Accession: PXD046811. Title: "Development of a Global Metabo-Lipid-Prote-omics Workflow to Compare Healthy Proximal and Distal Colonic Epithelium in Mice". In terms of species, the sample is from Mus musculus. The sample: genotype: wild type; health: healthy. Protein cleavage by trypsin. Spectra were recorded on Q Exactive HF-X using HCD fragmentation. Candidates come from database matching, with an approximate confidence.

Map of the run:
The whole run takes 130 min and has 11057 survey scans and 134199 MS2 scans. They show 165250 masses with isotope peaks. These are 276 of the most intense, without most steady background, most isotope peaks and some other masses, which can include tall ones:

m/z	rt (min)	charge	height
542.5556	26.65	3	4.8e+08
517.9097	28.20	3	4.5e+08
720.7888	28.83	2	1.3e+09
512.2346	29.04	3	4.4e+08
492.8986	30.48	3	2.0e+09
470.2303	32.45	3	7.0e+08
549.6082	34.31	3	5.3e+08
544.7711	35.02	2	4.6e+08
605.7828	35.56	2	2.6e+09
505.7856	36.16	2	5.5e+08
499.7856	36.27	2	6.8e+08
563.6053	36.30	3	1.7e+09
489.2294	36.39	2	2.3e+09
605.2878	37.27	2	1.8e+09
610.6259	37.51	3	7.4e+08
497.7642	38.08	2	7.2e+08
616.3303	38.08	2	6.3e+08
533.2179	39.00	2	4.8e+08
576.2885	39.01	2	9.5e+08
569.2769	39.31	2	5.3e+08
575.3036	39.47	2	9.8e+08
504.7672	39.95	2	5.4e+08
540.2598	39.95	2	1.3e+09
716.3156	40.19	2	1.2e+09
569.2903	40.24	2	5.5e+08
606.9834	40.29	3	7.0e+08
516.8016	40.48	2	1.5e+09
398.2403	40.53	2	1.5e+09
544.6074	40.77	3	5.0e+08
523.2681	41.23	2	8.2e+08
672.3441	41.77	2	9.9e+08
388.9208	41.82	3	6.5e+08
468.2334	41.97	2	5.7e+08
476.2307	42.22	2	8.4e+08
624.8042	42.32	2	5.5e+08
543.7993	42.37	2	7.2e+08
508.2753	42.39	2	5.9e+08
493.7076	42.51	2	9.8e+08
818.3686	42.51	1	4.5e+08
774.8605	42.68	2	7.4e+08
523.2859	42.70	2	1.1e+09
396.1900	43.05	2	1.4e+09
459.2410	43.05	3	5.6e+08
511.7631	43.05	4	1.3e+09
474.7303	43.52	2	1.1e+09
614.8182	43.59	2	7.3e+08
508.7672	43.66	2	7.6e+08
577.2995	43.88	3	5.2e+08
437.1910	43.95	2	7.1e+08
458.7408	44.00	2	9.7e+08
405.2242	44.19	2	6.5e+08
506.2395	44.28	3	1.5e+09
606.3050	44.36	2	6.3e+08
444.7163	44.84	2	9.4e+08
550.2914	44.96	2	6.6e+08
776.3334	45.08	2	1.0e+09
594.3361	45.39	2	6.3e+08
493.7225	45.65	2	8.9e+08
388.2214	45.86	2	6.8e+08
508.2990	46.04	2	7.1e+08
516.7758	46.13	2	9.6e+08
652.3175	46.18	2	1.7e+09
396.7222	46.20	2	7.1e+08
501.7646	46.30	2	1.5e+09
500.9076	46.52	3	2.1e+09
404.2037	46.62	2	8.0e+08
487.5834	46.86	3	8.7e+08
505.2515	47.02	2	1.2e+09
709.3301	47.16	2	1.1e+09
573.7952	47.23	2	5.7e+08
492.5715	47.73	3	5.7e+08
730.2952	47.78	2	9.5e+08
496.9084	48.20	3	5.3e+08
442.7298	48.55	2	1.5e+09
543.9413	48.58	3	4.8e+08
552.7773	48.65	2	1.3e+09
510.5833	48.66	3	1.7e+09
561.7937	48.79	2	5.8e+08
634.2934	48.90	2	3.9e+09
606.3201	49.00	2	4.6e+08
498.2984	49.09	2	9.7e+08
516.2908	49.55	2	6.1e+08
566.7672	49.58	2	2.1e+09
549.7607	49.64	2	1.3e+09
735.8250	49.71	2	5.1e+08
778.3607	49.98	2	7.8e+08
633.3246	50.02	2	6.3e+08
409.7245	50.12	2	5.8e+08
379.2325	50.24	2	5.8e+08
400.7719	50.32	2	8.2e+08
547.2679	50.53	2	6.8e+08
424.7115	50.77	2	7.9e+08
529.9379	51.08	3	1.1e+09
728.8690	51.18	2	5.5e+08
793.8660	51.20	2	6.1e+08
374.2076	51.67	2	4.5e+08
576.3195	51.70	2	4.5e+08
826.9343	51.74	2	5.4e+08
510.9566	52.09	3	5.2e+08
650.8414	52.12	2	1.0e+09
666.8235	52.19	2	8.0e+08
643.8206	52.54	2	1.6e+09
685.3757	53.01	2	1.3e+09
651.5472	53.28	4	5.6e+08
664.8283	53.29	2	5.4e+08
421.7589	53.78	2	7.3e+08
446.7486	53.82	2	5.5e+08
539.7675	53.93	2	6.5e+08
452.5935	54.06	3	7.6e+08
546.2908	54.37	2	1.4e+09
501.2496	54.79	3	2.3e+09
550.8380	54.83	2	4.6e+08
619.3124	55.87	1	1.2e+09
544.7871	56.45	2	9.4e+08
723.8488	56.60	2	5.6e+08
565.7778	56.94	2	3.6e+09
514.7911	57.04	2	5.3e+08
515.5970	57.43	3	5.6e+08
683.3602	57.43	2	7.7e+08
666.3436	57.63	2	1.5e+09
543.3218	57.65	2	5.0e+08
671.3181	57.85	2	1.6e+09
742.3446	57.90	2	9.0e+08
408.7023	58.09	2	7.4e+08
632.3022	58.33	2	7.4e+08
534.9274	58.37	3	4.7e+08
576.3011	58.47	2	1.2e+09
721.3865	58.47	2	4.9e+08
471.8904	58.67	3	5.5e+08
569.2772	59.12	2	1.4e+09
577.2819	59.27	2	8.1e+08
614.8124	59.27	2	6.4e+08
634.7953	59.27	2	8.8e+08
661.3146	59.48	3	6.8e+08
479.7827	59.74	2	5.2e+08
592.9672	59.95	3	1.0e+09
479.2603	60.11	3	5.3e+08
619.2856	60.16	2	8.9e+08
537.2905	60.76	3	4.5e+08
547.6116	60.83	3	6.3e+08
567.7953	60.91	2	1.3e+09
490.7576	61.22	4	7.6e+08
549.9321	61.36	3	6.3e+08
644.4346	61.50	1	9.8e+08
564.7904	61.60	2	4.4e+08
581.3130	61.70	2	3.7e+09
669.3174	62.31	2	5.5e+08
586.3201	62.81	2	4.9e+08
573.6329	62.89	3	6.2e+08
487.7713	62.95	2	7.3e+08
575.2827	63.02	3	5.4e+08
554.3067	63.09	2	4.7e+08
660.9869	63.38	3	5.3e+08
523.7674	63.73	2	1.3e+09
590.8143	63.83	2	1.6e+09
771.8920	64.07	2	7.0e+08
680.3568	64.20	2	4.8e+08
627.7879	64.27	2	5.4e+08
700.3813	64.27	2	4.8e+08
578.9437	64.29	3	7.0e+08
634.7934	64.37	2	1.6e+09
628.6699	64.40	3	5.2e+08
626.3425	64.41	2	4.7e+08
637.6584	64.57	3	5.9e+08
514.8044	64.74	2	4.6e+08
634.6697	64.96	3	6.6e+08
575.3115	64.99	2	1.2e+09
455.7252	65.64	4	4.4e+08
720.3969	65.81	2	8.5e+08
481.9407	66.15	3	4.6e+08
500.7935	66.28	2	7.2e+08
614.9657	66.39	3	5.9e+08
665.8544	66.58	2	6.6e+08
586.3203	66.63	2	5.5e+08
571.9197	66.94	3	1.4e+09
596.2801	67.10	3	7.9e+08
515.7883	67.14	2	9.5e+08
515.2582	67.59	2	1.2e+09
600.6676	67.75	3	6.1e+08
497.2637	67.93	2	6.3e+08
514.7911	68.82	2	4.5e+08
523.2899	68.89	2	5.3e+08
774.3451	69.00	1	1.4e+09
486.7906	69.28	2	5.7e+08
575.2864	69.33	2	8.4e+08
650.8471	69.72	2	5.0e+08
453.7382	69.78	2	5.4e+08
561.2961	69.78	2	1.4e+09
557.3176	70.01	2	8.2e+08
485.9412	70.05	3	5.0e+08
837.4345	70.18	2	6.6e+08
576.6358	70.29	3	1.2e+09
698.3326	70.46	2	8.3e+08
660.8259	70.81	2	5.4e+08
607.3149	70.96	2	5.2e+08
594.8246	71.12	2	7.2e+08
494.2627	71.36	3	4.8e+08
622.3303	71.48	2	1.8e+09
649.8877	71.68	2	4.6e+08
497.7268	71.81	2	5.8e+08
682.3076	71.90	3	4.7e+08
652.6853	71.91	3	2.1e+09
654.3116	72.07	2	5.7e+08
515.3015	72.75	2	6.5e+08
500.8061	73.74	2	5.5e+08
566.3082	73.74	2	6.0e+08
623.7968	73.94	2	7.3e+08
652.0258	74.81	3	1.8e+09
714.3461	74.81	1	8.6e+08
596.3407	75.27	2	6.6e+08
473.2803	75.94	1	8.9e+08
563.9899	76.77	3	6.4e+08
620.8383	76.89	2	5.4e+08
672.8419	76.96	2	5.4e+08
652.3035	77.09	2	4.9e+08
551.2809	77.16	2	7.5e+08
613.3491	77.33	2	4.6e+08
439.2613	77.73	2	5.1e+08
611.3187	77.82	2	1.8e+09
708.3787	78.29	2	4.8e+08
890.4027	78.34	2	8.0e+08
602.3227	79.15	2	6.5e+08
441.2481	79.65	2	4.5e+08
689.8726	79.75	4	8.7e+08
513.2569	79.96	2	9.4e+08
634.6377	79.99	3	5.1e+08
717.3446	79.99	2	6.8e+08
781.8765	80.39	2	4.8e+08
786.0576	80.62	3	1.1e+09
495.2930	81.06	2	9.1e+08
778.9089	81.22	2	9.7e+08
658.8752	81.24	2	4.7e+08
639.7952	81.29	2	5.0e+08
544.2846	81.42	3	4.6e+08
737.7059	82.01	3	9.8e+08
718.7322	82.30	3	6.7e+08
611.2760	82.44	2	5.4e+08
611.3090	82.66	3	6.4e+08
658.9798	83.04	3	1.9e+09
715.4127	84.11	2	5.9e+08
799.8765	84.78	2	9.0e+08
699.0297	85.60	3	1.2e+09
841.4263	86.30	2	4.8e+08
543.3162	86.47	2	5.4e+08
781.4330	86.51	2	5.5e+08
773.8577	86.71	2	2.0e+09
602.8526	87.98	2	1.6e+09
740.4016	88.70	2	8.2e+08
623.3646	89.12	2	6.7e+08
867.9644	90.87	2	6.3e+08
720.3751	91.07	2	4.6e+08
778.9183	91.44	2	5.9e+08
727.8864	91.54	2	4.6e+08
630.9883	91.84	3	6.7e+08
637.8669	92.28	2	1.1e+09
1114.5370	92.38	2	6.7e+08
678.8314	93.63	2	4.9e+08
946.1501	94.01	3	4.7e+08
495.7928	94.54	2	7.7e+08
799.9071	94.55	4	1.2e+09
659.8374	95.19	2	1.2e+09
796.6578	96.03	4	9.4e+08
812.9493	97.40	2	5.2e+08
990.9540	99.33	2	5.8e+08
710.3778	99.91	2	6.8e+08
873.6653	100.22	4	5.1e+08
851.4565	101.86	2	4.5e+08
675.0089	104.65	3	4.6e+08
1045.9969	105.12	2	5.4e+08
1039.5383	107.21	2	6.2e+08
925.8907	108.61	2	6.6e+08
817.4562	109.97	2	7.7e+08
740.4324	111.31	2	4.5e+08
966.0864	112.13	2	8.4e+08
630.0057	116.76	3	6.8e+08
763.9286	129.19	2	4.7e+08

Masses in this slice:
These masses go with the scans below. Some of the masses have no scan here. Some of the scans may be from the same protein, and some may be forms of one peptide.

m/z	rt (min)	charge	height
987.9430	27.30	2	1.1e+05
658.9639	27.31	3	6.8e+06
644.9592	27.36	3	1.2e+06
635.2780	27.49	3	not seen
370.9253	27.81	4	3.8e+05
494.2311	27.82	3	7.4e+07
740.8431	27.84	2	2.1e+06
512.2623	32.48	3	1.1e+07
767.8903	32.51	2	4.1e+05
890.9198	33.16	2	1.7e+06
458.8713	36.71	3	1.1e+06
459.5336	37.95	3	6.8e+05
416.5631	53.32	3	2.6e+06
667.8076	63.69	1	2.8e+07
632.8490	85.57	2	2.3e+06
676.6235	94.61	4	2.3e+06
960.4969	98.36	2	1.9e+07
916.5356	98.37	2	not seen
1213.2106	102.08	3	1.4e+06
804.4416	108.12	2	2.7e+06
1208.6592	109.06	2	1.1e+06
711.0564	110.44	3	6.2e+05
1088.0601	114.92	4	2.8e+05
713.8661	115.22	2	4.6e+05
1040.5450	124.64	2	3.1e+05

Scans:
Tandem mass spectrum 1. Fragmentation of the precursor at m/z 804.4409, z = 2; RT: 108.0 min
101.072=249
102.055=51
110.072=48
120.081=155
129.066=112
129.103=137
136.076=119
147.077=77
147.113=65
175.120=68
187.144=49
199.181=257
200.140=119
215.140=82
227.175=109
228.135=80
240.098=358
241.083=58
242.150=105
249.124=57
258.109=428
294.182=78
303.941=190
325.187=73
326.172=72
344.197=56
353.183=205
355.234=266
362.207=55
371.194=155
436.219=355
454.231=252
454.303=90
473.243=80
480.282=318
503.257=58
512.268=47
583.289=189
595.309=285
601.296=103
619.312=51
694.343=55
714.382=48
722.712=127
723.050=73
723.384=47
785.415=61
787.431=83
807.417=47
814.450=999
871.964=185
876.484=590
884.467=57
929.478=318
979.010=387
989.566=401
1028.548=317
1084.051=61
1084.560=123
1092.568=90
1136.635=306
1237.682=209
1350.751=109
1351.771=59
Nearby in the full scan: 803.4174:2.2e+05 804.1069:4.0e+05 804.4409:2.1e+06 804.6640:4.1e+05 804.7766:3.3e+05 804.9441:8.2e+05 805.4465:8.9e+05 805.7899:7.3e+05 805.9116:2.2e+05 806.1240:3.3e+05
Peak labels:
  101.07 immonium Q
  102.06 a1
  120.08 immonium F
  129.10 y1-H2O
  147.11 y1
  187.14 internal LT-CO
  215.14 internal LT
  240.10 b2-H2O
  241.08 b2-NH3
  242.15 internal QL
  249.12 internal TF
  258.11 b2
  294.18 y2
  326.17 internal PLN(+0.98)
  344.20 internal LTF-H2O
  353.18 b3-H2O
  362.21 internal LTF
  371.19 b3
  454.23 b4-H2O
  480.28 y4
  512.27 internal PLN(+0.98)SV
  595.31 y5
  601.30 b5-H2O
  619.31 b5
  714.38 b6-H2O
  785.42 b7-H2O
  787.43 y7-H2O
  876.48 y8
  989.57 y9
  1136.64 y10
  1237.68 y11
Candidate peptides:
* EQLTFLAPLN(+0.98)SVFK	0.99
From: Transforming growth factor-beta-induced protein ig-h3 (Tgfbi, P82198)

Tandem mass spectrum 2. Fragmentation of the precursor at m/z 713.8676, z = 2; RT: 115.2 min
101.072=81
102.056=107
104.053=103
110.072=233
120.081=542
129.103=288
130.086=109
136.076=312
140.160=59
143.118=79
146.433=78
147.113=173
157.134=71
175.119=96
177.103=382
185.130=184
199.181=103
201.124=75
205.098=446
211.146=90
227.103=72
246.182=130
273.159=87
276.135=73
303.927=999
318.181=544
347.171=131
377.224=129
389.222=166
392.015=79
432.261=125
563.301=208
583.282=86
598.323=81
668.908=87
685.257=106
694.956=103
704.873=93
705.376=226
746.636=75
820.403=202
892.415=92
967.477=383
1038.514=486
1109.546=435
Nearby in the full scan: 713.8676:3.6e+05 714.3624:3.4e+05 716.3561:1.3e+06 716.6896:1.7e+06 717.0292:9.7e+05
Peak labels:
  104.05 immonium M
  120.08 immonium F
  129.10 y1-H2O
  130.09 y1-NH3
  147.11 y1
  157.13 internal LA-CO
  177.10 a2
  185.13 internal LA
  205.10 b2
  246.18 y2
  318.18 b3
  377.22 y3
  389.22 b4
  563.30 y4
  705.38 y6
  820.40 y7
  967.48 y8
  1038.51 y9
  1109.55 y10
Candidate peptides:
* GFLAAFDAAWMVK	0.99
From: [F-actin]-monooxygenase MICAL1 (Mical1, Q8VDP3)

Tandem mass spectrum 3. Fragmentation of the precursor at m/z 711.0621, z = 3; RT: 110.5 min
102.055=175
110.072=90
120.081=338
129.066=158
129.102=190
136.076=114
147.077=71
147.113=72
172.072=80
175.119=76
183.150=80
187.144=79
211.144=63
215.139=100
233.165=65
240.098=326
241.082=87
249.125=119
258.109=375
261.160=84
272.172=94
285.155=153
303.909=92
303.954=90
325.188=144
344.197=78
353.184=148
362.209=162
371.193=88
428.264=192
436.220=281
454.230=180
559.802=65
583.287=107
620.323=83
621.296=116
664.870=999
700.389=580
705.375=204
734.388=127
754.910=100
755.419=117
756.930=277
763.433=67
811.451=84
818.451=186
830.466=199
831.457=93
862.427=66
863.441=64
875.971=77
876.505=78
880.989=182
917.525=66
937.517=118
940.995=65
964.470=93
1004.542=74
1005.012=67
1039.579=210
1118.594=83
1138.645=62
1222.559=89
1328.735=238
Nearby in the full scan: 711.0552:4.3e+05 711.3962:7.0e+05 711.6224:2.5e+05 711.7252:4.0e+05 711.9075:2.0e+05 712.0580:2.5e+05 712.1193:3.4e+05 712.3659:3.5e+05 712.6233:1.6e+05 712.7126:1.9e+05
Relative to scan 1, the neutral mass is about 523.30 Da heavier. Recurring here: scan 1's b2 and b3. Moved by the same mass: that scan's y5 to 1118.59 (y10 here).
Peak labels:
  102.06 a1
  120.08 immonium F
  175.12 y1
  183.15 internal PL-CO
  187.14 internal LT-CO
  211.14 internal PL
  215.14 internal LT
  233.17 internal FL-CO
  240.10 b2-H2O
  241.08 b2-NH3
  249.13 internal TF
  258.11 b2
  261.16 internal FL
  272.17 y2
  325.19 internal PLN
  344.20 internal LTF-H2O
  353.18 b3-H2O
  362.21 internal LTF
  371.19 b3
  428.26 y4
  454.23 b4-H2O
  559.80 y10(2+)
  664.87 y12(2+)
  700.39 y13(2+)
  705.38 prec-NH3(3+)
  756.93 y14(2+)
  818.45 y7
  830.47 y15(2+)
  880.99 y16(2+)
  917.53 y8
  1118.59 y10
  1328.74 y12
Candidate peptides:
* EQLTFLAPLNSVFKDGVPR	0.90
From: Transforming growth factor-beta-induced protein ig-h3 (Tgfbi, P82198)
Probable second peptide in the scan: GNLVYIIDFGLAK, 2+, precursor 711.90. Ions: y1 147.11, b2 172.07, b3 285.16, y7 763.43, y9 1039.58, y10 1138.65

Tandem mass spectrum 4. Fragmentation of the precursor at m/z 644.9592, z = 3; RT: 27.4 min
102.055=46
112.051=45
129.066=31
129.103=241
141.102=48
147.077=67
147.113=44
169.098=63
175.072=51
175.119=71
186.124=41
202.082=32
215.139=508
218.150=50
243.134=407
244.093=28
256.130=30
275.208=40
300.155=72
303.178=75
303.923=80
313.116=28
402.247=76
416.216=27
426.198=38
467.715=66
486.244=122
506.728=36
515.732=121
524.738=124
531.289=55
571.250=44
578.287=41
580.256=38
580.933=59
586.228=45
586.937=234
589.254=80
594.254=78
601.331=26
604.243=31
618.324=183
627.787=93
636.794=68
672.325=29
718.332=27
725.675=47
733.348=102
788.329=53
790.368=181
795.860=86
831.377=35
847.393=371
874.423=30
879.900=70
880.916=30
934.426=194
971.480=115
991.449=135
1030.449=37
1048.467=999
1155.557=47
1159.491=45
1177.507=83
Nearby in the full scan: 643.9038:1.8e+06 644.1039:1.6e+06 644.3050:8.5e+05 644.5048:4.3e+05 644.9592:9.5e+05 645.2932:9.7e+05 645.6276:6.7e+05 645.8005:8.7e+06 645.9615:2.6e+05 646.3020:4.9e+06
Peak labels:
  129.10 y1-H2O
  147.08 a2
  147.11 y1
  175.07 b2
  275.21 y2
  486.24 y9(2+)
  578.29 y11(2+)
  586.94 y17(3+)
  601.33 y5
  672.33 y13(2+)
  795.86 y15(2+)
  831.38 y16(2+)
  874.42 y8
  879.90 y17(2+)
  971.48 y9
  1155.56 y11
Candidate peptides:
* SSPASC(+57.02)TSPSPGTDNPDKK	0.90
From: Protein phosphatase 1 regulatory subunit 14D (Ppp1r14d, Q7TT52)

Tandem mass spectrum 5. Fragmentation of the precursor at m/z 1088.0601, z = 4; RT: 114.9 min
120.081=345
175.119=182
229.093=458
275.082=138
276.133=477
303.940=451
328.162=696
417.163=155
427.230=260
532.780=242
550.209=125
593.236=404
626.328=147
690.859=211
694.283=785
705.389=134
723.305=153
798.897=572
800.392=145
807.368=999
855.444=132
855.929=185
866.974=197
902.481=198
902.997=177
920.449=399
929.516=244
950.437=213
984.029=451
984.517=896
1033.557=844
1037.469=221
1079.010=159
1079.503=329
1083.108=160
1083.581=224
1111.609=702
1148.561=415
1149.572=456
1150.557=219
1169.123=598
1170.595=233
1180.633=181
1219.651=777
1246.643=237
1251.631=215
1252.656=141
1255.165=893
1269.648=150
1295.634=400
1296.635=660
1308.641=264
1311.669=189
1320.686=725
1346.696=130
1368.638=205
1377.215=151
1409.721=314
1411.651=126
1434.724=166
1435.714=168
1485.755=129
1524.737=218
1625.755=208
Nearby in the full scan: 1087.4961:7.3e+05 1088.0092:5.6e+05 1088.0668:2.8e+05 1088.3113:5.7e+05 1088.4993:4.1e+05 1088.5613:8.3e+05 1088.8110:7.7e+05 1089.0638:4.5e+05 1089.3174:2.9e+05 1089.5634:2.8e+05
Peak labels:
  175.12 y1
  229.09 b2
  328.16 b3
  417.16 internal AETD
  427.23 b4
  532.78 y9(2+)
  690.86 b13(2+)
  798.90 b15(2+)
  855.44 b16(2+)
  866.97 y15(2+)
  984.03 y17(2+)
  984.52 b9
  1033.56 y18(2+)
  1083.11 y19(2+)
  1111.61 y20(2+)
  1169.12 y21(2+)
  1180.63 b11
  1219.65 y22(2+)
  1246.64 y23-NH3(2+)
  1255.17 y23(2+)
  1311.67 y24-H2O(2+)
  1320.69 y24(2+)
  1377.22 y25(2+)
  1434.72 y26(2+)
Candidate peptides:
* NNVVSVNKEPVAETDIMATN(+0.98)GVVYAINTVLQPPANRPQER	0.98
From: Transforming growth factor-beta-induced protein ig-h3 (Tgfbi, P82198)

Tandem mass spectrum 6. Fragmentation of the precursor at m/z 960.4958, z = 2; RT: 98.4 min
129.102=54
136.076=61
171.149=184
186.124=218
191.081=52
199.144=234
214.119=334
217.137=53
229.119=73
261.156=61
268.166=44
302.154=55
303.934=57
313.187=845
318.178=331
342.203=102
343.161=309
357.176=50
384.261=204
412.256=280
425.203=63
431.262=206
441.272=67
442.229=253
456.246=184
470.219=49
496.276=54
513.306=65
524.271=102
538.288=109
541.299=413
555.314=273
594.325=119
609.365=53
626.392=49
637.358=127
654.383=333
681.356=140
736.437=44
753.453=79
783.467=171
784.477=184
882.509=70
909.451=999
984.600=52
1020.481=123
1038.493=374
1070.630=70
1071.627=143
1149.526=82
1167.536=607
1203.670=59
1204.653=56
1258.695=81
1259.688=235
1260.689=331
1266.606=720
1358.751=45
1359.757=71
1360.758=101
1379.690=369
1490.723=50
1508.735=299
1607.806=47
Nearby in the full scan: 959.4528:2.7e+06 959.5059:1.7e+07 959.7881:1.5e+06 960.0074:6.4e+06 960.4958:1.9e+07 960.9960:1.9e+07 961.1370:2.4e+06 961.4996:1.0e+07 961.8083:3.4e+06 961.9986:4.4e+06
Peak labels:
  129.10 y1-H2O
  136.08 immonium Y
  171.15 a2
  186.12 y2-H2O
  199.14 b2
  214.12 internal VN
  229.12 internal VE
  261.16 y3
  313.19 b3
  318.18 y4
  342.20 internal VEI
  343.16 internal NVE
  384.26 a4
  412.26 b4
  431.26 y5
  441.27 internal VEIV
  442.23 internal VNVE
  456.25 internal NVEI
  513.31 a5
  524.27 b5-NH3
  541.30 b5
  594.33 y6
  626.39 a6
  637.36 b6-NH3
  654.38 b6
  681.36 y7
  753.45 b7
  909.45 y9
  1020.48 y10-H2O
  1038.49 y10
  1149.53 y11-H2O
  1167.54 y11
  1266.61 y12
  1379.69 y13
  1490.72 y14-H2O
  1508.74 y14
  1607.81 y15
Candidate peptides:
* VVNVEIVEEPMSYIGGGK	0.99
From: Synemin (Synm, Q70IV5)

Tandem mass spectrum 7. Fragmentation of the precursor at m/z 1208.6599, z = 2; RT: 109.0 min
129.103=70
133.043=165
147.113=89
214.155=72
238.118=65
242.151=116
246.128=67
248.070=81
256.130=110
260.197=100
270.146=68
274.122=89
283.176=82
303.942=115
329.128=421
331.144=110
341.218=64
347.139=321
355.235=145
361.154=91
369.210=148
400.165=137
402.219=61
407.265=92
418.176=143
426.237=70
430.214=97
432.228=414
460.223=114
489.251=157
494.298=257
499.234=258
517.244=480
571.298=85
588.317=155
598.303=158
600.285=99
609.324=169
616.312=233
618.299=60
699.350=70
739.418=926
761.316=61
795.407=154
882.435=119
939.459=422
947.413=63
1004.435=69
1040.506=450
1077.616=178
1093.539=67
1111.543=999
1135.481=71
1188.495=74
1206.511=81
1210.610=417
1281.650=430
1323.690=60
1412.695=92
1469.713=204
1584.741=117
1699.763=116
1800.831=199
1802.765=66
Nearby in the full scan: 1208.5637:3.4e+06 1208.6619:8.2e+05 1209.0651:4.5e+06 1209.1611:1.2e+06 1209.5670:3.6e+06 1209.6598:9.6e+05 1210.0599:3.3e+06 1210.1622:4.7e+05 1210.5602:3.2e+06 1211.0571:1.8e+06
Peak labels:
  214.16 a2
  242.15 b2
  355.24 b3
  432.23 y4
  739.42 y7
  1077.62 y11
Candidate peptides:
* QILLGPNTGLSGGMPGALPPLPGKM	0.60
* none of these	0.40
From: Mitochondrial import receptor subunit TOM22 homolog (Tomm22, Q9CPQ3), if the peptide is right
Probable second peptide in the scan: VSC(+57.02)LGVTDDGMAVATGSWDSFLK, 2+, precursor 1208.56. Ions: y1 147.11, y2 260.20, b3 347.14, y3 407.27, b4 460.22, y4 494.30, b5 517.24, y5 609.32, b6 616.31, y6 795.41, y7 882.44, y8 939.46, b9 947.41, b10 1004.44, y9 1040.51, y10 1111.54, b11 1135.48, b12 1206.51, y11 1210.61, y12 1281.65, y13 1412.70, y14 1469.71, y15 1584.74, y16 1699.76

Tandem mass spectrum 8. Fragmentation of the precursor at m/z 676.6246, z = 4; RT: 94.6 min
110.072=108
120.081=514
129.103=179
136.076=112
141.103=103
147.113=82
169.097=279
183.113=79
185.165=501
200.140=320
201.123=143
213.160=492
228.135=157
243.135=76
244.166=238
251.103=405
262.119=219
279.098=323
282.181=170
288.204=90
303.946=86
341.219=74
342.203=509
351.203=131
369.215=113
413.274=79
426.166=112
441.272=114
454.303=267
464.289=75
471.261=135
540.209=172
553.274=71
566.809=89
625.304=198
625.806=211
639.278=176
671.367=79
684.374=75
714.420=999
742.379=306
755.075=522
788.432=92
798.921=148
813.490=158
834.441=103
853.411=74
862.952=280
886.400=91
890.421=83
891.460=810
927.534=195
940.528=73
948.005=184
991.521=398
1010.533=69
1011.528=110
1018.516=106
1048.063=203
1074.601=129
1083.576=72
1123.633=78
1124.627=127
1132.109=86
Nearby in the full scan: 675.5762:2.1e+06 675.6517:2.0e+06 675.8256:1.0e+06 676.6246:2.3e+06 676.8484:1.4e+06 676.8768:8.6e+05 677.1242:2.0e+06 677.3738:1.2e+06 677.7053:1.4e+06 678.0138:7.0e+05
Peak labels:
  110.07 immonium H
  185.17 a2
  213.16 b2
  228.14 internal LGG
  282.18 internal PAL
  288.20 y2
  342.20 b3
  369.22 internal PALS
  413.27 a4
  441.27 b4
  742.38 y14(2+)
  755.08 y23(3+)
  798.92 y15(2+)
  834.44 y16(2+)
  862.95 y17(2+)
  890.42 y8
  891.46 y18(2+)
  948.01 y19(2+)
  991.52 y20(2+)
  1018.52 y9
  1048.06 y21(2+)
  1083.58 y22(2+)
  1132.11 y23(2+)
Candidate peptides:
* VLEVPALSLGGAIGSAHLKEEASGELR	0.99
From: Synemin (Synm, Q70IV5)
Probable second peptide in the scan: DYFNVPYPLPK, 2+, precursor 676.85. Ions: y1 147.11, y2 244.17, b2 279.10, b3 426.17, y4 454.30, b4 540.21, b5 639.28, y6 714.42, y7 813.49, y8 927.53, y9 1074.60

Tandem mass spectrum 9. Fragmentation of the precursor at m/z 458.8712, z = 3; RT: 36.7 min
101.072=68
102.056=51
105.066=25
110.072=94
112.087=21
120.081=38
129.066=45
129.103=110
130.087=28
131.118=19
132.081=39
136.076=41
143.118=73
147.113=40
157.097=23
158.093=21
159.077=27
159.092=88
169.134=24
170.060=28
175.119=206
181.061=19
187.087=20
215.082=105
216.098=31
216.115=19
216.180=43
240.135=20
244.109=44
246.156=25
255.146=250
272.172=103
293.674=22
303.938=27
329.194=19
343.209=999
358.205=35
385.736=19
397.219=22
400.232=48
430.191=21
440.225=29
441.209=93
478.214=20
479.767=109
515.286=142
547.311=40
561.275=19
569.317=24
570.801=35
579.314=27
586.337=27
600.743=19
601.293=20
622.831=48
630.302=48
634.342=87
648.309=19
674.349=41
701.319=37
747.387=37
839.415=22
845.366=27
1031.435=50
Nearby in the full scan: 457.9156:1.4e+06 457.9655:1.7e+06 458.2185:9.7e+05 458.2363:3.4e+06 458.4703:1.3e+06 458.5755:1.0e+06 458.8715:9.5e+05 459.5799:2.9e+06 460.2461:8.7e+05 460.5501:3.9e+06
Peak labels:
  102.06 immonium E
  110.07 immonium H
  129.10 a2
  130.09 y1-NH3
  147.11 y1
  157.10 b2
  159.09 immonium W
  600.74 y10-NH3(2+)
  601.29 y5
  845.37 y7
  1031.44 y9
Candidate peptides:
* VGWGEEDSEHTK selected as M+1	0.75
* none of these	0.25
From: Synemin (Synm, Q70IV5), if the peptide is right

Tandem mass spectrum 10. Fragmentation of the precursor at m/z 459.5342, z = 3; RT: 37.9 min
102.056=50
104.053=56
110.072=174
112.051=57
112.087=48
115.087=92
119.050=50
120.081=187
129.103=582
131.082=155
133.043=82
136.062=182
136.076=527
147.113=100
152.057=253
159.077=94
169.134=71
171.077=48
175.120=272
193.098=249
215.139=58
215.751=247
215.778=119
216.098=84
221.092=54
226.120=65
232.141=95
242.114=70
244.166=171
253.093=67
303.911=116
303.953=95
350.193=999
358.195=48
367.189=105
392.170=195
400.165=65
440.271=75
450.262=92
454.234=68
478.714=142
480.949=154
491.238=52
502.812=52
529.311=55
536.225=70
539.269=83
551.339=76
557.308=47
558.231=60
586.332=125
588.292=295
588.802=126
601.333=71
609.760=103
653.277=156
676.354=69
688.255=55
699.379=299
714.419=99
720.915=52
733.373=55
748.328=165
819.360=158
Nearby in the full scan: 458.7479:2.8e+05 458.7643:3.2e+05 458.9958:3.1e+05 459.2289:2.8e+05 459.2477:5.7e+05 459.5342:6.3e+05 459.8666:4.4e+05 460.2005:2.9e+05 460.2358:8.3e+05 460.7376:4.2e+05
Peak labels:
  110.07 immonium H
  112.09 immonium R-NH3
  120.08 immonium F
  131.08 a2
  133.04 immonium C(cam)
  159.08 b2
  175.12 y1
  232.14 y2
  392.17 y3
  400.17 internal FDH
  478.71 y8(2+)
  491.24 y4
  536.23 y9(2+)
  558.23 b5
  588.29 y5
  609.76 y10(2+)
  653.28 y11(2+)
  748.33 y6
  819.36 y7
Candidate peptides:
* ASFDHAC(+57.02)PVC(+57.02)GR	0.99
From: Zinc finger protein 219 (Znf219, Q6IQX8)

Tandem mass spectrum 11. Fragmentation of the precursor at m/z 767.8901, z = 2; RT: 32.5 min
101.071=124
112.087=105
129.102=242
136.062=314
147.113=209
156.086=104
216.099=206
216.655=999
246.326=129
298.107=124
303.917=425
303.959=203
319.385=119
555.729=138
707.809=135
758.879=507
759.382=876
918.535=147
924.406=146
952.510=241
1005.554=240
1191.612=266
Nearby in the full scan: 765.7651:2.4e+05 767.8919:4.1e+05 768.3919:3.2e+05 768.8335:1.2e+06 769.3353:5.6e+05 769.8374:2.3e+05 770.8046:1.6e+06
Peak labels:
  101.07 a1
  129.10 y1-H2O
  147.11 y1
  216.10 b2
  758.88 prec-H2O(2+)
  759.38 prec-NH3(2+)
  918.54 y9
  1005.55 y10
  1191.61 y12
Candidate peptides:
* QSQGESGSVSVDVKK	0.90
From: Synemin (Synm, Q70IV5)

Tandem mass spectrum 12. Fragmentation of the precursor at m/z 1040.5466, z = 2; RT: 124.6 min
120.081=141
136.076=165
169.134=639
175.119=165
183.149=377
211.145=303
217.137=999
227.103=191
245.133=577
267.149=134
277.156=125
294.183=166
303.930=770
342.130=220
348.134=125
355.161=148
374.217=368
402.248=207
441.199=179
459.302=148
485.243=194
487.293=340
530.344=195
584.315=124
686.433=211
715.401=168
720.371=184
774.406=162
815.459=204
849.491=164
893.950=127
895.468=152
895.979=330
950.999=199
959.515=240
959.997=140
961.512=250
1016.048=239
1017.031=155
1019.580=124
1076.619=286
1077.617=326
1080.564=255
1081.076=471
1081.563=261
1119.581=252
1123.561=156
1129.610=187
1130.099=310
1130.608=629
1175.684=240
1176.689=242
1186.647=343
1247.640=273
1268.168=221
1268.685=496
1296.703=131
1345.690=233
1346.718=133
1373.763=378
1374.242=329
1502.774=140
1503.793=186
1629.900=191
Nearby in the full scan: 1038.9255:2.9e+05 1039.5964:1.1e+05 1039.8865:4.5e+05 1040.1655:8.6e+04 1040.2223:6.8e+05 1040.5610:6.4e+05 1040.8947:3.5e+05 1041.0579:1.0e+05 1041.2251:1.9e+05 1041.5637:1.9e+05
Peak labels:
  120.08 immonium F
  175.12 y1
  348.13 b3-H2O
  402.25 y3
  720.37 b7
  815.46 b8-H2O
  961.51 b9
  1119.58 b11
  1247.64 y11
  1502.77 y14
Candidate peptides:
* FSMLVAAIQSAGLM(+15.99)EILNR	0.90
From: Transforming growth factor-beta-induced protein ig-h3 (Tgfbi, P82198)

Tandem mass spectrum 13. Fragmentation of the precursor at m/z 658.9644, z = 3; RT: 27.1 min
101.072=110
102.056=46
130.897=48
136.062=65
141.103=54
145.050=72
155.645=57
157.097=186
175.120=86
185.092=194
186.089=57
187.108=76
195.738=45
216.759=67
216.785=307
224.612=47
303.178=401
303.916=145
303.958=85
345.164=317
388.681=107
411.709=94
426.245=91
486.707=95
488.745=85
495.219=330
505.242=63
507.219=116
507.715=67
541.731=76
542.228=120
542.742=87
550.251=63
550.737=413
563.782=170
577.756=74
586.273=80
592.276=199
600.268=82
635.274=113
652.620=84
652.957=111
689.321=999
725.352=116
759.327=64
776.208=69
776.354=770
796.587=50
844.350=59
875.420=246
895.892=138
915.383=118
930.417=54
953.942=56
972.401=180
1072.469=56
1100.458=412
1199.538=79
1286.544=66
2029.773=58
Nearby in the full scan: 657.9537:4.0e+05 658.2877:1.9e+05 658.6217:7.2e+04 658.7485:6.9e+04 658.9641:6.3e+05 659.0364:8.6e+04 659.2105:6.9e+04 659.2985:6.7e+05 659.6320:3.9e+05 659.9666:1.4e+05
Peak labels:
  101.07 immonium Q
  102.06 immonium E
  157.10 a2
  175.12 y1
  185.09 b2
  186.09 internal GQ
  187.11 internal VS
  303.18 y2
  345.16 y6(2+)
  388.68 y7(2+)
  486.71 b10(2+)
  505.24 y4
  541.73 b11-H2O(2+)
  542.23 b11-NH3(2+)
  550.74 b11(2+)
  592.28 y5
  600.27 b12(2+)
  635.27 b13-NH3(2+)
  652.96 prec-H2O(3+)
  689.32 y6
  759.33 y7-NH3
  776.35 y7
  844.35 b8
  875.42 y8
  895.89 y17(2+)
  915.38 b9
  972.40 b10
  1072.47 a11
  1100.46 b11
  1199.54 b12
  1286.54 b13
Candidate peptides:
* SPSGERDDAGQVSPSSDQR	0.99
From: Synemin (Synm, Q70IV5)

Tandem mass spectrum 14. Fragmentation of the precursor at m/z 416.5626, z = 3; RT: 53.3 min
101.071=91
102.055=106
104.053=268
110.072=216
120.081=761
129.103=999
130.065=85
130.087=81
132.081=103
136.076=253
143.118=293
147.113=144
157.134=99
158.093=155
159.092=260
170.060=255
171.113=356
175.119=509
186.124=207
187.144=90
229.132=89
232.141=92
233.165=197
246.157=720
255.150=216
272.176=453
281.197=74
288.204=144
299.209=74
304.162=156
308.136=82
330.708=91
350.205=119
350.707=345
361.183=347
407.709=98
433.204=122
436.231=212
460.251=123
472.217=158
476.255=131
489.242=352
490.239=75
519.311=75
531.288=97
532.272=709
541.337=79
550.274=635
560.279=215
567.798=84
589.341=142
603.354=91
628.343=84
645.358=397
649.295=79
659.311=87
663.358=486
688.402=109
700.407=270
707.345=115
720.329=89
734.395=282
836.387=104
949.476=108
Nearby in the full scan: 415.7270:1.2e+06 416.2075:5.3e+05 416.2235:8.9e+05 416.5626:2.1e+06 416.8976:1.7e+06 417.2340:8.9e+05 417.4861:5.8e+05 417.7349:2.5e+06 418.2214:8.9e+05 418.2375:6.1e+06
Peak labels:
  101.07 immonium Q
  102.06 immonium E
  120.08 immonium F
  143.12 a2
  158.09 y1-NH3
  171.11 b2
  175.12 y1
  229.13 y2-NH3
  246.16 y2
  281.20 b3-H2O
  299.21 b3
  361.18 y3
  472.22 y4-NH3
  489.24 y4
  541.34 b5
  560.28 y5
  567.80 y10(2+)
  688.40 b6
  707.35 y6
  836.39 y7
  949.48 y8
Candidate peptides:
* LGKLEFAQDAR	0.99
From: [F-actin]-monooxygenase MICAL1 (Mical1, Q8VDP3)

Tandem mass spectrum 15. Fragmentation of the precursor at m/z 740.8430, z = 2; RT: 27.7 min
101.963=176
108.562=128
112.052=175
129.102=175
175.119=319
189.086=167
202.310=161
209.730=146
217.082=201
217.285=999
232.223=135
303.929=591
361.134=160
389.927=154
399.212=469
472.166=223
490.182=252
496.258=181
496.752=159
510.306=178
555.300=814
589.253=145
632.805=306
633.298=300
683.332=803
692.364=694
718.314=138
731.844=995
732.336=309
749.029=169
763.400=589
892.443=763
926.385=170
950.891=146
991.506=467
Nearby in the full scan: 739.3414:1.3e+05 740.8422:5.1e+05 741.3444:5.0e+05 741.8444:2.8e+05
Peak labels:
  175.12 y1
  189.09 a2
  217.08 b2
  361.13 b4
  399.21 y3
  472.17 b5-H2O
  490.18 b5
  496.26 y9(2+)
  555.30 y5
  589.25 b6
  632.81 y12(2+)
  683.33 y13(2+)
  692.36 y6
  731.84 prec-H2O(2+)
  732.34 prec-NH3(2+)
  763.40 y7
  892.44 y8
  926.39 b9
  991.51 y9
Candidate peptides:
* DTGSEVEAHGVSHR	0.99
From: Synemin (Synm, Q70IV5)

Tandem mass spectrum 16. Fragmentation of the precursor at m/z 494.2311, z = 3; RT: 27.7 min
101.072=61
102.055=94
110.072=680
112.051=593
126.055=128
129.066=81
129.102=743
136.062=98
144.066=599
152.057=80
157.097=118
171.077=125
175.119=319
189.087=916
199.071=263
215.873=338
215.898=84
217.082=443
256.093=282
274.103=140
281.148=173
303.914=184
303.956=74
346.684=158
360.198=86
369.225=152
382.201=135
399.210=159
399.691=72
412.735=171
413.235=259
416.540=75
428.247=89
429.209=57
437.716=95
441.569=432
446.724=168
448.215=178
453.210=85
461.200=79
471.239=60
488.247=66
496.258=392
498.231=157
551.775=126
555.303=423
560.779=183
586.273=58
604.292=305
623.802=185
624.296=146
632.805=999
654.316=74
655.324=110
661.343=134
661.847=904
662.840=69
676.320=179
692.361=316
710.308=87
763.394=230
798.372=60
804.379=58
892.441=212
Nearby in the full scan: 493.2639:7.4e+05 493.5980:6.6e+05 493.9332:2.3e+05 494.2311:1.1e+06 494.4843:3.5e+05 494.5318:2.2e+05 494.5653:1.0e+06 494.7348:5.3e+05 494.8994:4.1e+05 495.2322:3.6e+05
Same neutral mass as scan 15, at another charge and at about the same time. The peaks in common include that scan's y1, y3, y5, y6, y7, y8, y9(2+) and y12(2+).
Peak labels:
  102.06 immonium E
  110.07 immonium H
  129.10 internal GV-CO
  157.10 internal GV
  175.12 y1
  189.09 a2
  199.07 b2-H2O
  217.08 b2
  256.09 b3-H2O
  274.10 b3
  346.68 y6(2+)
  382.20 y7(2+)
  399.21 y3
  437.72 y8-H2O(2+)
  446.72 y8(2+)
  496.26 y9(2+)
  551.78 y10-H2O(2+)
  555.30 y5
  560.78 y10(2+)
  604.29 y11(2+)
  623.80 y12-H2O(2+)
  624.30 y12-NH3(2+)
  632.81 y12(2+)
  692.36 y6
  763.39 y7
  892.44 y8
Candidate peptides:
* DTGSEVEAHGVSHR	0.99
From: Synemin (Synm, Q70IV5)

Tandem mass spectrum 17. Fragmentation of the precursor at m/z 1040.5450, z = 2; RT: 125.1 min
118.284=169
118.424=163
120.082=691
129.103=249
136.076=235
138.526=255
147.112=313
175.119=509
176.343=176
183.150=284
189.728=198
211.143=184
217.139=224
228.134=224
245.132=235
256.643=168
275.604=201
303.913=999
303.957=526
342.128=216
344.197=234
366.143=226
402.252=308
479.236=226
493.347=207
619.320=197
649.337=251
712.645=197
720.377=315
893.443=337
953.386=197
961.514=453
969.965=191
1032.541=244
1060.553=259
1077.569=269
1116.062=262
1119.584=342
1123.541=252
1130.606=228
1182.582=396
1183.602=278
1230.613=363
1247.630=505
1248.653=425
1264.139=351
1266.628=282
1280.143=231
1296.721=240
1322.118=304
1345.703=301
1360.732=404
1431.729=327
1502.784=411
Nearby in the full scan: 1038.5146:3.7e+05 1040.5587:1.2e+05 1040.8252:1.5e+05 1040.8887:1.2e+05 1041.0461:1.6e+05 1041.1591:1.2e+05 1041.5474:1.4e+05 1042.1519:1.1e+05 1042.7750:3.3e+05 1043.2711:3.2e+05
Same precursor as scan 12 and at about the same time. The peaks in common include scan 12's b7, b9, b11, y1, y3, y11 and y14.
Peak labels:
  120.08 immonium F
  175.12 y1
  366.14 b3
  402.25 y3
  479.24 b4
  649.34 b6
  720.38 b7
  961.51 b9
  1032.54 y9
  1119.58 b11
  1230.61 y11-NH3
  1247.63 y11
  1296.72 y12-CH4SO
  1360.73 y12
  1502.78 y14
Candidate peptides:
* FSMLVAAIQSAGLM(+15.99)EILNR	0.90
From: Transforming growth factor-beta-induced protein ig-h3 (Tgfbi, P82198)

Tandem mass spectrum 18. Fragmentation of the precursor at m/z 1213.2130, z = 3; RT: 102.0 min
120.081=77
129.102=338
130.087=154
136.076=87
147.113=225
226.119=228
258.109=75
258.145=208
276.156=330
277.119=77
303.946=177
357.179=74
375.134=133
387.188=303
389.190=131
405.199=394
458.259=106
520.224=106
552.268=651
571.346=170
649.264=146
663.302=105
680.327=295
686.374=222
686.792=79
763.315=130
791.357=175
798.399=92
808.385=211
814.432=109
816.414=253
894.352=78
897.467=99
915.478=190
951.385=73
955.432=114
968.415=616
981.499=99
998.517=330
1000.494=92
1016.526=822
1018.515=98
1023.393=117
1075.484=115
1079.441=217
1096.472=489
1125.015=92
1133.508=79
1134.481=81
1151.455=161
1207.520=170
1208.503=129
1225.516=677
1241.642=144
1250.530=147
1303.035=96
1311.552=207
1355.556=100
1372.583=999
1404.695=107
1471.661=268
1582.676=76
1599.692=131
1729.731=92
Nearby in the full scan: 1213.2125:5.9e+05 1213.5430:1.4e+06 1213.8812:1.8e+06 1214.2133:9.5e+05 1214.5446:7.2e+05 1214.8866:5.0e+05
Peak labels:
  120.08 immonium F
  129.10 y1-H2O
  130.09 y1-NH3
  136.08 immonium Y
  147.11 y1
  226.12 internal PQ
  258.11 internal EQ
  258.15 y2-H2O
  276.16 y2
  277.12 internal FE
  357.18 internal LDQ
  375.13 internal MEN
  387.19 y3-H2O
  405.20 y3
  458.26 b4
  520.22 internal PQYM
  552.27 y4
  571.35 b5
  649.26 internal PQYME
  663.30 y5-NH3
  680.33 y5
  686.37 b6
  686.79 y10(2+)
  791.36 y6-NH3
  808.39 y6
  814.43 b7
  897.47 b8-H2O
  915.48 b8
  951.39 y7-NH3
  955.43 b16(2+)
  968.42 y7
  998.52 b9-H2O
  1016.53 b9
  1075.48 b18-NH3(2+)
  1079.44 y8-NH3
  1096.47 y8
  1125.02 b19-NH3(2+)
  1207.52 prec-NH3(3+)
  1208.50 y9-NH3
  1225.52 y9
  1241.64 b11
  1303.04 y20-NH3(2+)
  1311.55 y20(2+)
  1355.56 y10-NH3
  1372.58 y10
  1404.70 b12
  1471.66 y11
  1582.68 y12-NH3
Candidate peptides:
* SLKELDQTTPQYMENMEQVFEQC(+57.02)QQFEEK	0.99
From: Protein kinase C and casein kinase substrate in neurons protein 2 (Pacsin2, Q9WVE8)

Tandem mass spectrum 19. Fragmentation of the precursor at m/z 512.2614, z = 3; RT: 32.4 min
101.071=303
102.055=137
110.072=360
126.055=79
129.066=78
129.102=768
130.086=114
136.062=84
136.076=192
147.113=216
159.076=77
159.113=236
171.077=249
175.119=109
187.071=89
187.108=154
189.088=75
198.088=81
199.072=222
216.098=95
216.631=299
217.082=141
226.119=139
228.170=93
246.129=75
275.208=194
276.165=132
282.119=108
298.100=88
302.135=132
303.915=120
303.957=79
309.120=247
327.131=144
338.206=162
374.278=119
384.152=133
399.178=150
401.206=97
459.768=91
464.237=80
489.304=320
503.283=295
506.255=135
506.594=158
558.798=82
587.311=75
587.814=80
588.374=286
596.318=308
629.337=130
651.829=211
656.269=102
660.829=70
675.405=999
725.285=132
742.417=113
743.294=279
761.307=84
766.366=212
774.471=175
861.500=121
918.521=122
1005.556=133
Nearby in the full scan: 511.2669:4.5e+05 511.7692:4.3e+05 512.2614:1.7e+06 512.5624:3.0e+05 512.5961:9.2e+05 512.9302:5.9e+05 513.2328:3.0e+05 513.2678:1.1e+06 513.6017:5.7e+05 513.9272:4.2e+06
Same neutral mass as scan 11, in a different charge state and at about the same time. The peaks in common include that scan's b2, y1, y9 and y10.
Peak labels:
  101.07 a1
  102.06 immonium E
  129.10 y1-H2O
  130.09 y1-NH3
  147.11 y1
  159.08 internal GE-CO
  159.11 internal SV-CO
  187.07 internal GE
  187.11 internal SV
  189.09 internal ES-CO
  198.09 b2-H2O
  199.07 b2-NH3
  216.10 b2
  217.08 internal ES
  228.17 internal VK
  275.21 y2
  302.14 internal SVD
  327.13 b3-NH3
  338.21 y6(2+)
  374.28 y3
  384.15 b4-NH3
  401.21 internal VSVD
  459.77 y9(2+)
  489.30 y4
  503.28 y10(2+)
  506.26 prec-H2O(3+)
  506.59 prec-H2O(3+) iso1
  558.80 y11-H2O(2+)
  587.31 y12-H2O(2+)
  587.81 y12-H2O(2+) iso1
  588.37 y5
  596.32 y12(2+)
  651.83 y13-NH3(2+)
  656.27 b7-H2O
  675.41 y6
  743.29 b8-H2O
  761.31 b8
  774.47 y7
  861.50 y8
  918.52 y9
  1005.56 y10
Candidate peptides:
* QSQGESGSVSVDVKK	0.99
From: Synemin (Synm, Q70IV5)

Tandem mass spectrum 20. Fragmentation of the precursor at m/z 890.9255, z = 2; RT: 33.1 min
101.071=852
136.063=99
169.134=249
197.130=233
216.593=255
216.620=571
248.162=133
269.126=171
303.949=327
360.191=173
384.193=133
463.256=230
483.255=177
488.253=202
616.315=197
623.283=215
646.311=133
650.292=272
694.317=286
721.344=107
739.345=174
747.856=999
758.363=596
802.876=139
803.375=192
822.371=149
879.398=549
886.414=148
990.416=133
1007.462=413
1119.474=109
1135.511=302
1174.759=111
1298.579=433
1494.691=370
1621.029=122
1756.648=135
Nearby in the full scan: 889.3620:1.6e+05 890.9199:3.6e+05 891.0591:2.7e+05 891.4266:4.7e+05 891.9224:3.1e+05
Peak labels:
  101.07 immonium Q
  169.13 internal PV-CO
  197.13 internal PV
  248.16 y2
  269.13 b3-H2O
  360.19 internal PVY
  384.19 b4
  463.26 y4
  483.26 b5
  488.25 internal QPVY
  623.28 y5
  646.31 b6
  694.32 y6
  739.35 y13-NH3(2+)
  747.86 y13(2+)
  802.88 y14-H2O(2+)
  803.38 y14-NH3(2+)
  822.37 y7
  879.40 y8
  990.42 y9-NH3
  1007.46 y9
  1135.51 y10
  1298.58 y11
  1494.69 y13
Candidate peptides:
* ASQPVYQQGQAC(+57.02)TNTK	0.90
From: [F-actin]-monooxygenase MICAL1 (Mical1, Q8VDP3)

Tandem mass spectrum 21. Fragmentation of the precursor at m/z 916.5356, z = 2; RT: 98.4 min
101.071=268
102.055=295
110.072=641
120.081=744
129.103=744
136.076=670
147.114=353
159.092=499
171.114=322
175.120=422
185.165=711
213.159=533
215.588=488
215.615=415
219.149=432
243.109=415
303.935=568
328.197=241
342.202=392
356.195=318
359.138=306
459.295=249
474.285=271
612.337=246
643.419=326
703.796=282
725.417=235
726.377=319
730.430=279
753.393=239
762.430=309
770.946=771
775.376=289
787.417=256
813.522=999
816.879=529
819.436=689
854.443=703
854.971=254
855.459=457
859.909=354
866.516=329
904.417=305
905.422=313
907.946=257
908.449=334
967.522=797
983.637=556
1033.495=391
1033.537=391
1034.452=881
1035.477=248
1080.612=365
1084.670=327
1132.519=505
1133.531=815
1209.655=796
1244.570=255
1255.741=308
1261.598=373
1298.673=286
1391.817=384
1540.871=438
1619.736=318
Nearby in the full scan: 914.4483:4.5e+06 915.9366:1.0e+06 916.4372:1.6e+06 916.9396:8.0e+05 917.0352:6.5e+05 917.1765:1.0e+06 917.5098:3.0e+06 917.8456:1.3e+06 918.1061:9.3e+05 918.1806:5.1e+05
Peak labels:
  102.06 immonium E
  110.07 immonium H
  129.10 y1-H2O
  147.11 y1
  185.17 a2
  213.16 b2
  342.20 b3
  612.34 y6
  725.42 y7
  1391.82 y15
Candidate peptides:
* VLEVPALSLGGAIGSAHLK	0.90
From: Synemin (Synm, Q70IV5)
Probable second peptide in the scan: AGNLKPGDTIIEPTSGNTGIGLALAAAVK, 3+, precursor 917.18. Ions: b3 243.11, b4 356.20, y5 459.30, b8 753.39, y9 813.52, b10 967.52, y12 1084.67, y14 1255.74, y17 1540.87

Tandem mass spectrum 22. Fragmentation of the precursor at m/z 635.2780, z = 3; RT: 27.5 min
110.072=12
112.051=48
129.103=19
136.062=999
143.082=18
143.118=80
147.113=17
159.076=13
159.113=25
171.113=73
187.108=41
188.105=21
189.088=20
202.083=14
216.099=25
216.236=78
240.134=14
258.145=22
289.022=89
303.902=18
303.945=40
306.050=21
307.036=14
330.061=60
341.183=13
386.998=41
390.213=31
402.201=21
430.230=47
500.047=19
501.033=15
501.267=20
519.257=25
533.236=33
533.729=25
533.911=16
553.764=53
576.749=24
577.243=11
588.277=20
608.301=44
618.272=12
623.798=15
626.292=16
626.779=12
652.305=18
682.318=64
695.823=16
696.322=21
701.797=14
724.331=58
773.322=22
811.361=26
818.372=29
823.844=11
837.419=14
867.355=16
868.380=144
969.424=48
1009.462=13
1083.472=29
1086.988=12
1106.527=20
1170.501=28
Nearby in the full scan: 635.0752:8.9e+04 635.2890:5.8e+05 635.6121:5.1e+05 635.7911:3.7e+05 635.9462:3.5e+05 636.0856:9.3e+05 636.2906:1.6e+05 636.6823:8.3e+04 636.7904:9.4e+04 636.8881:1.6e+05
Peak labels:
  110.07 immonium H
  129.10 y1-H2O
  143.12 a2
  147.11 y1
  171.11 b2
  202.08 internal GSG
  216.10 internal SGA
  240.13 b3-H2O
  258.15 b3
  341.18 b4-H2O
  430.23 y4
  501.27 y5
  553.76 y11(2+)
  588.28 y12-H3PO4(2+)
  623.80 y13-H3PO4(2+)
  652.31 y14-H3PO4(2+)
  695.82 y15-H3PO4(2+)
  696.32 y15-H3PO4(2+) iso1
  724.33 y16-H3PO4(2+)
  773.32 y16(2+)
  818.37 y18-H3PO4(2+)
  823.84 y17(2+)
  837.42 y8
  867.36 y18(2+)
  969.42 b12-H3PO4
  1009.46 y10
  1106.53 y11
Candidate peptides:
* VASTGSGAS(+79.97)PGDAHQAPGEK	0.99
From: Synemin (Synm, Q70IV5)

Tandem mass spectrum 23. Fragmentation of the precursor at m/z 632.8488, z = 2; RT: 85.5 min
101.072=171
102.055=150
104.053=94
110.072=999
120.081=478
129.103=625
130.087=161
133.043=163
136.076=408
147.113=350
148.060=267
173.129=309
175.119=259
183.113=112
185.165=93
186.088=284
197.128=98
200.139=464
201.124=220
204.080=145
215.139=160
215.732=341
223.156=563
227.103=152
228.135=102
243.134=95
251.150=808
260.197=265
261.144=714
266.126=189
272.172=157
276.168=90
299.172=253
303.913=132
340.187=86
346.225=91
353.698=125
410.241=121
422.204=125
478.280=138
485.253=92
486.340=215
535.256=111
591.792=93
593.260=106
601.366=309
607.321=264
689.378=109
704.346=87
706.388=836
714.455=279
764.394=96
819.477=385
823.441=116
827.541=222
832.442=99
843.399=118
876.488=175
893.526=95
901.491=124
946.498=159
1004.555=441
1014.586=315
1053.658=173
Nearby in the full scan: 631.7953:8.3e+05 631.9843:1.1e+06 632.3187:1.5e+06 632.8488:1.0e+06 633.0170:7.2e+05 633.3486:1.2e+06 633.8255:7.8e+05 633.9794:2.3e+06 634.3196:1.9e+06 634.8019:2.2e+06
Peak labels:
  101.07 immonium Q
  102.06 immonium E
  110.07 immonium H
  148.06 y1
  243.13 y2-H2O
  261.14 y2
  266.13 b2
  299.17 internal IGQ
  353.70 b6(2+)
  410.24 b7(2+)
  478.28 b4
  607.32 b5
  706.39 b6
  819.48 b7
  876.49 b8
  1004.56 b9
Candidate peptides:
* HQLVEVIGQLE	0.99
From: Synemin (Synm, Q70IV5)

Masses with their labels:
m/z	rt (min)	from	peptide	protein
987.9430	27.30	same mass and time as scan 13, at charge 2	SPSGERDDAGQVSPSSDQR	Synm
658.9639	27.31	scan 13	SPSGERDDAGQVSPSSDQR	Synm
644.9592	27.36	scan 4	SSPASC(+57.02)TSPSPGTDNPDKK	Ppp1r14d
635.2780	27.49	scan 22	VASTGSGAS(+79.97)PGDAHQAPGEK	Synm
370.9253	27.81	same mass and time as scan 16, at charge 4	DTGSEVEAHGVSHR	Synm
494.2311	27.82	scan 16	DTGSEVEAHGVSHR	Synm
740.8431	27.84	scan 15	DTGSEVEAHGVSHR	Synm
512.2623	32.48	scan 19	QSQGESGSVSVDVKK	Synm
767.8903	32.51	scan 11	QSQGESGSVSVDVKK	Synm
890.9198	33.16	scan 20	ASQPVYQQGQAC(+57.02)TNTK	Mical1
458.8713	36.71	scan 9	VGWGEEDSEHTK selected as M+1 (uncertain)	Synm, if the peptide is right
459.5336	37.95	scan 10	ASFDHAC(+57.02)PVC(+57.02)GR	Znf219
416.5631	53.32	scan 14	LGKLEFAQDAR	Mical1
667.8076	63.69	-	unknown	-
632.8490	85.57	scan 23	HQLVEVIGQLE	Synm
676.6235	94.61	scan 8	VLEVPALSLGGAIGSAHLKEEASGELR	Synm
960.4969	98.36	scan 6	VVNVEIVEEPMSYIGGGK	Synm
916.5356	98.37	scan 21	VLEVPALSLGGAIGSAHLK	Synm
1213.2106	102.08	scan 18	SLKELDQTTPQYMENMEQVFEQC(+57.02)QQFEEK	Pacsin2
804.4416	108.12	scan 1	EQLTFLAPLN(+0.98)SVFK	Tgfbi
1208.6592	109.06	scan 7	QILLGPNTGLSGGMPGALPPLPGKM (uncertain)	Tomm22, if the peptide is right
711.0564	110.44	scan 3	EQLTFLAPLNSVFKDGVPR	Tgfbi
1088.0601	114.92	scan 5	NNVVSVNKEPVAETDIMATN(+0.98)GVVYAINTVLQPPANRPQER	Tgfbi
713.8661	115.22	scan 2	GFLAAFDAAWMVK	Mical1
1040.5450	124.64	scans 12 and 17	FSMLVAAIQSAGLM(+15.99)EILNR	Tgfbi

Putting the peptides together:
- Scans 1, 3, 5, 12 and 17: 4 peptides of Transforming growth factor-beta-induced protein ig-h3 (Tgfbi, P82198). These scans cover residues 408-426, 515-533 and 603-642 of its 683 residues.
- Scans 2, 14 and 20: 3 peptides of [F-actin]-monooxygenase MICAL1 (Mical1, Q8VDP3). These scans cover residues 71-86, 346-356 and 409-421 of its 1048 residues.
- Scans 6, 8, 11, 13, 15, 16, 19, 21, 22 and 23: 8 peptides of Synemin (Synm, Q70IV5). These scans cover residues 745-762, 891-917, 947-957, 974-988, 1075-1093, 1468-1481 and 1494-1513 of its 1561 residues. Scan 9 may belong here too.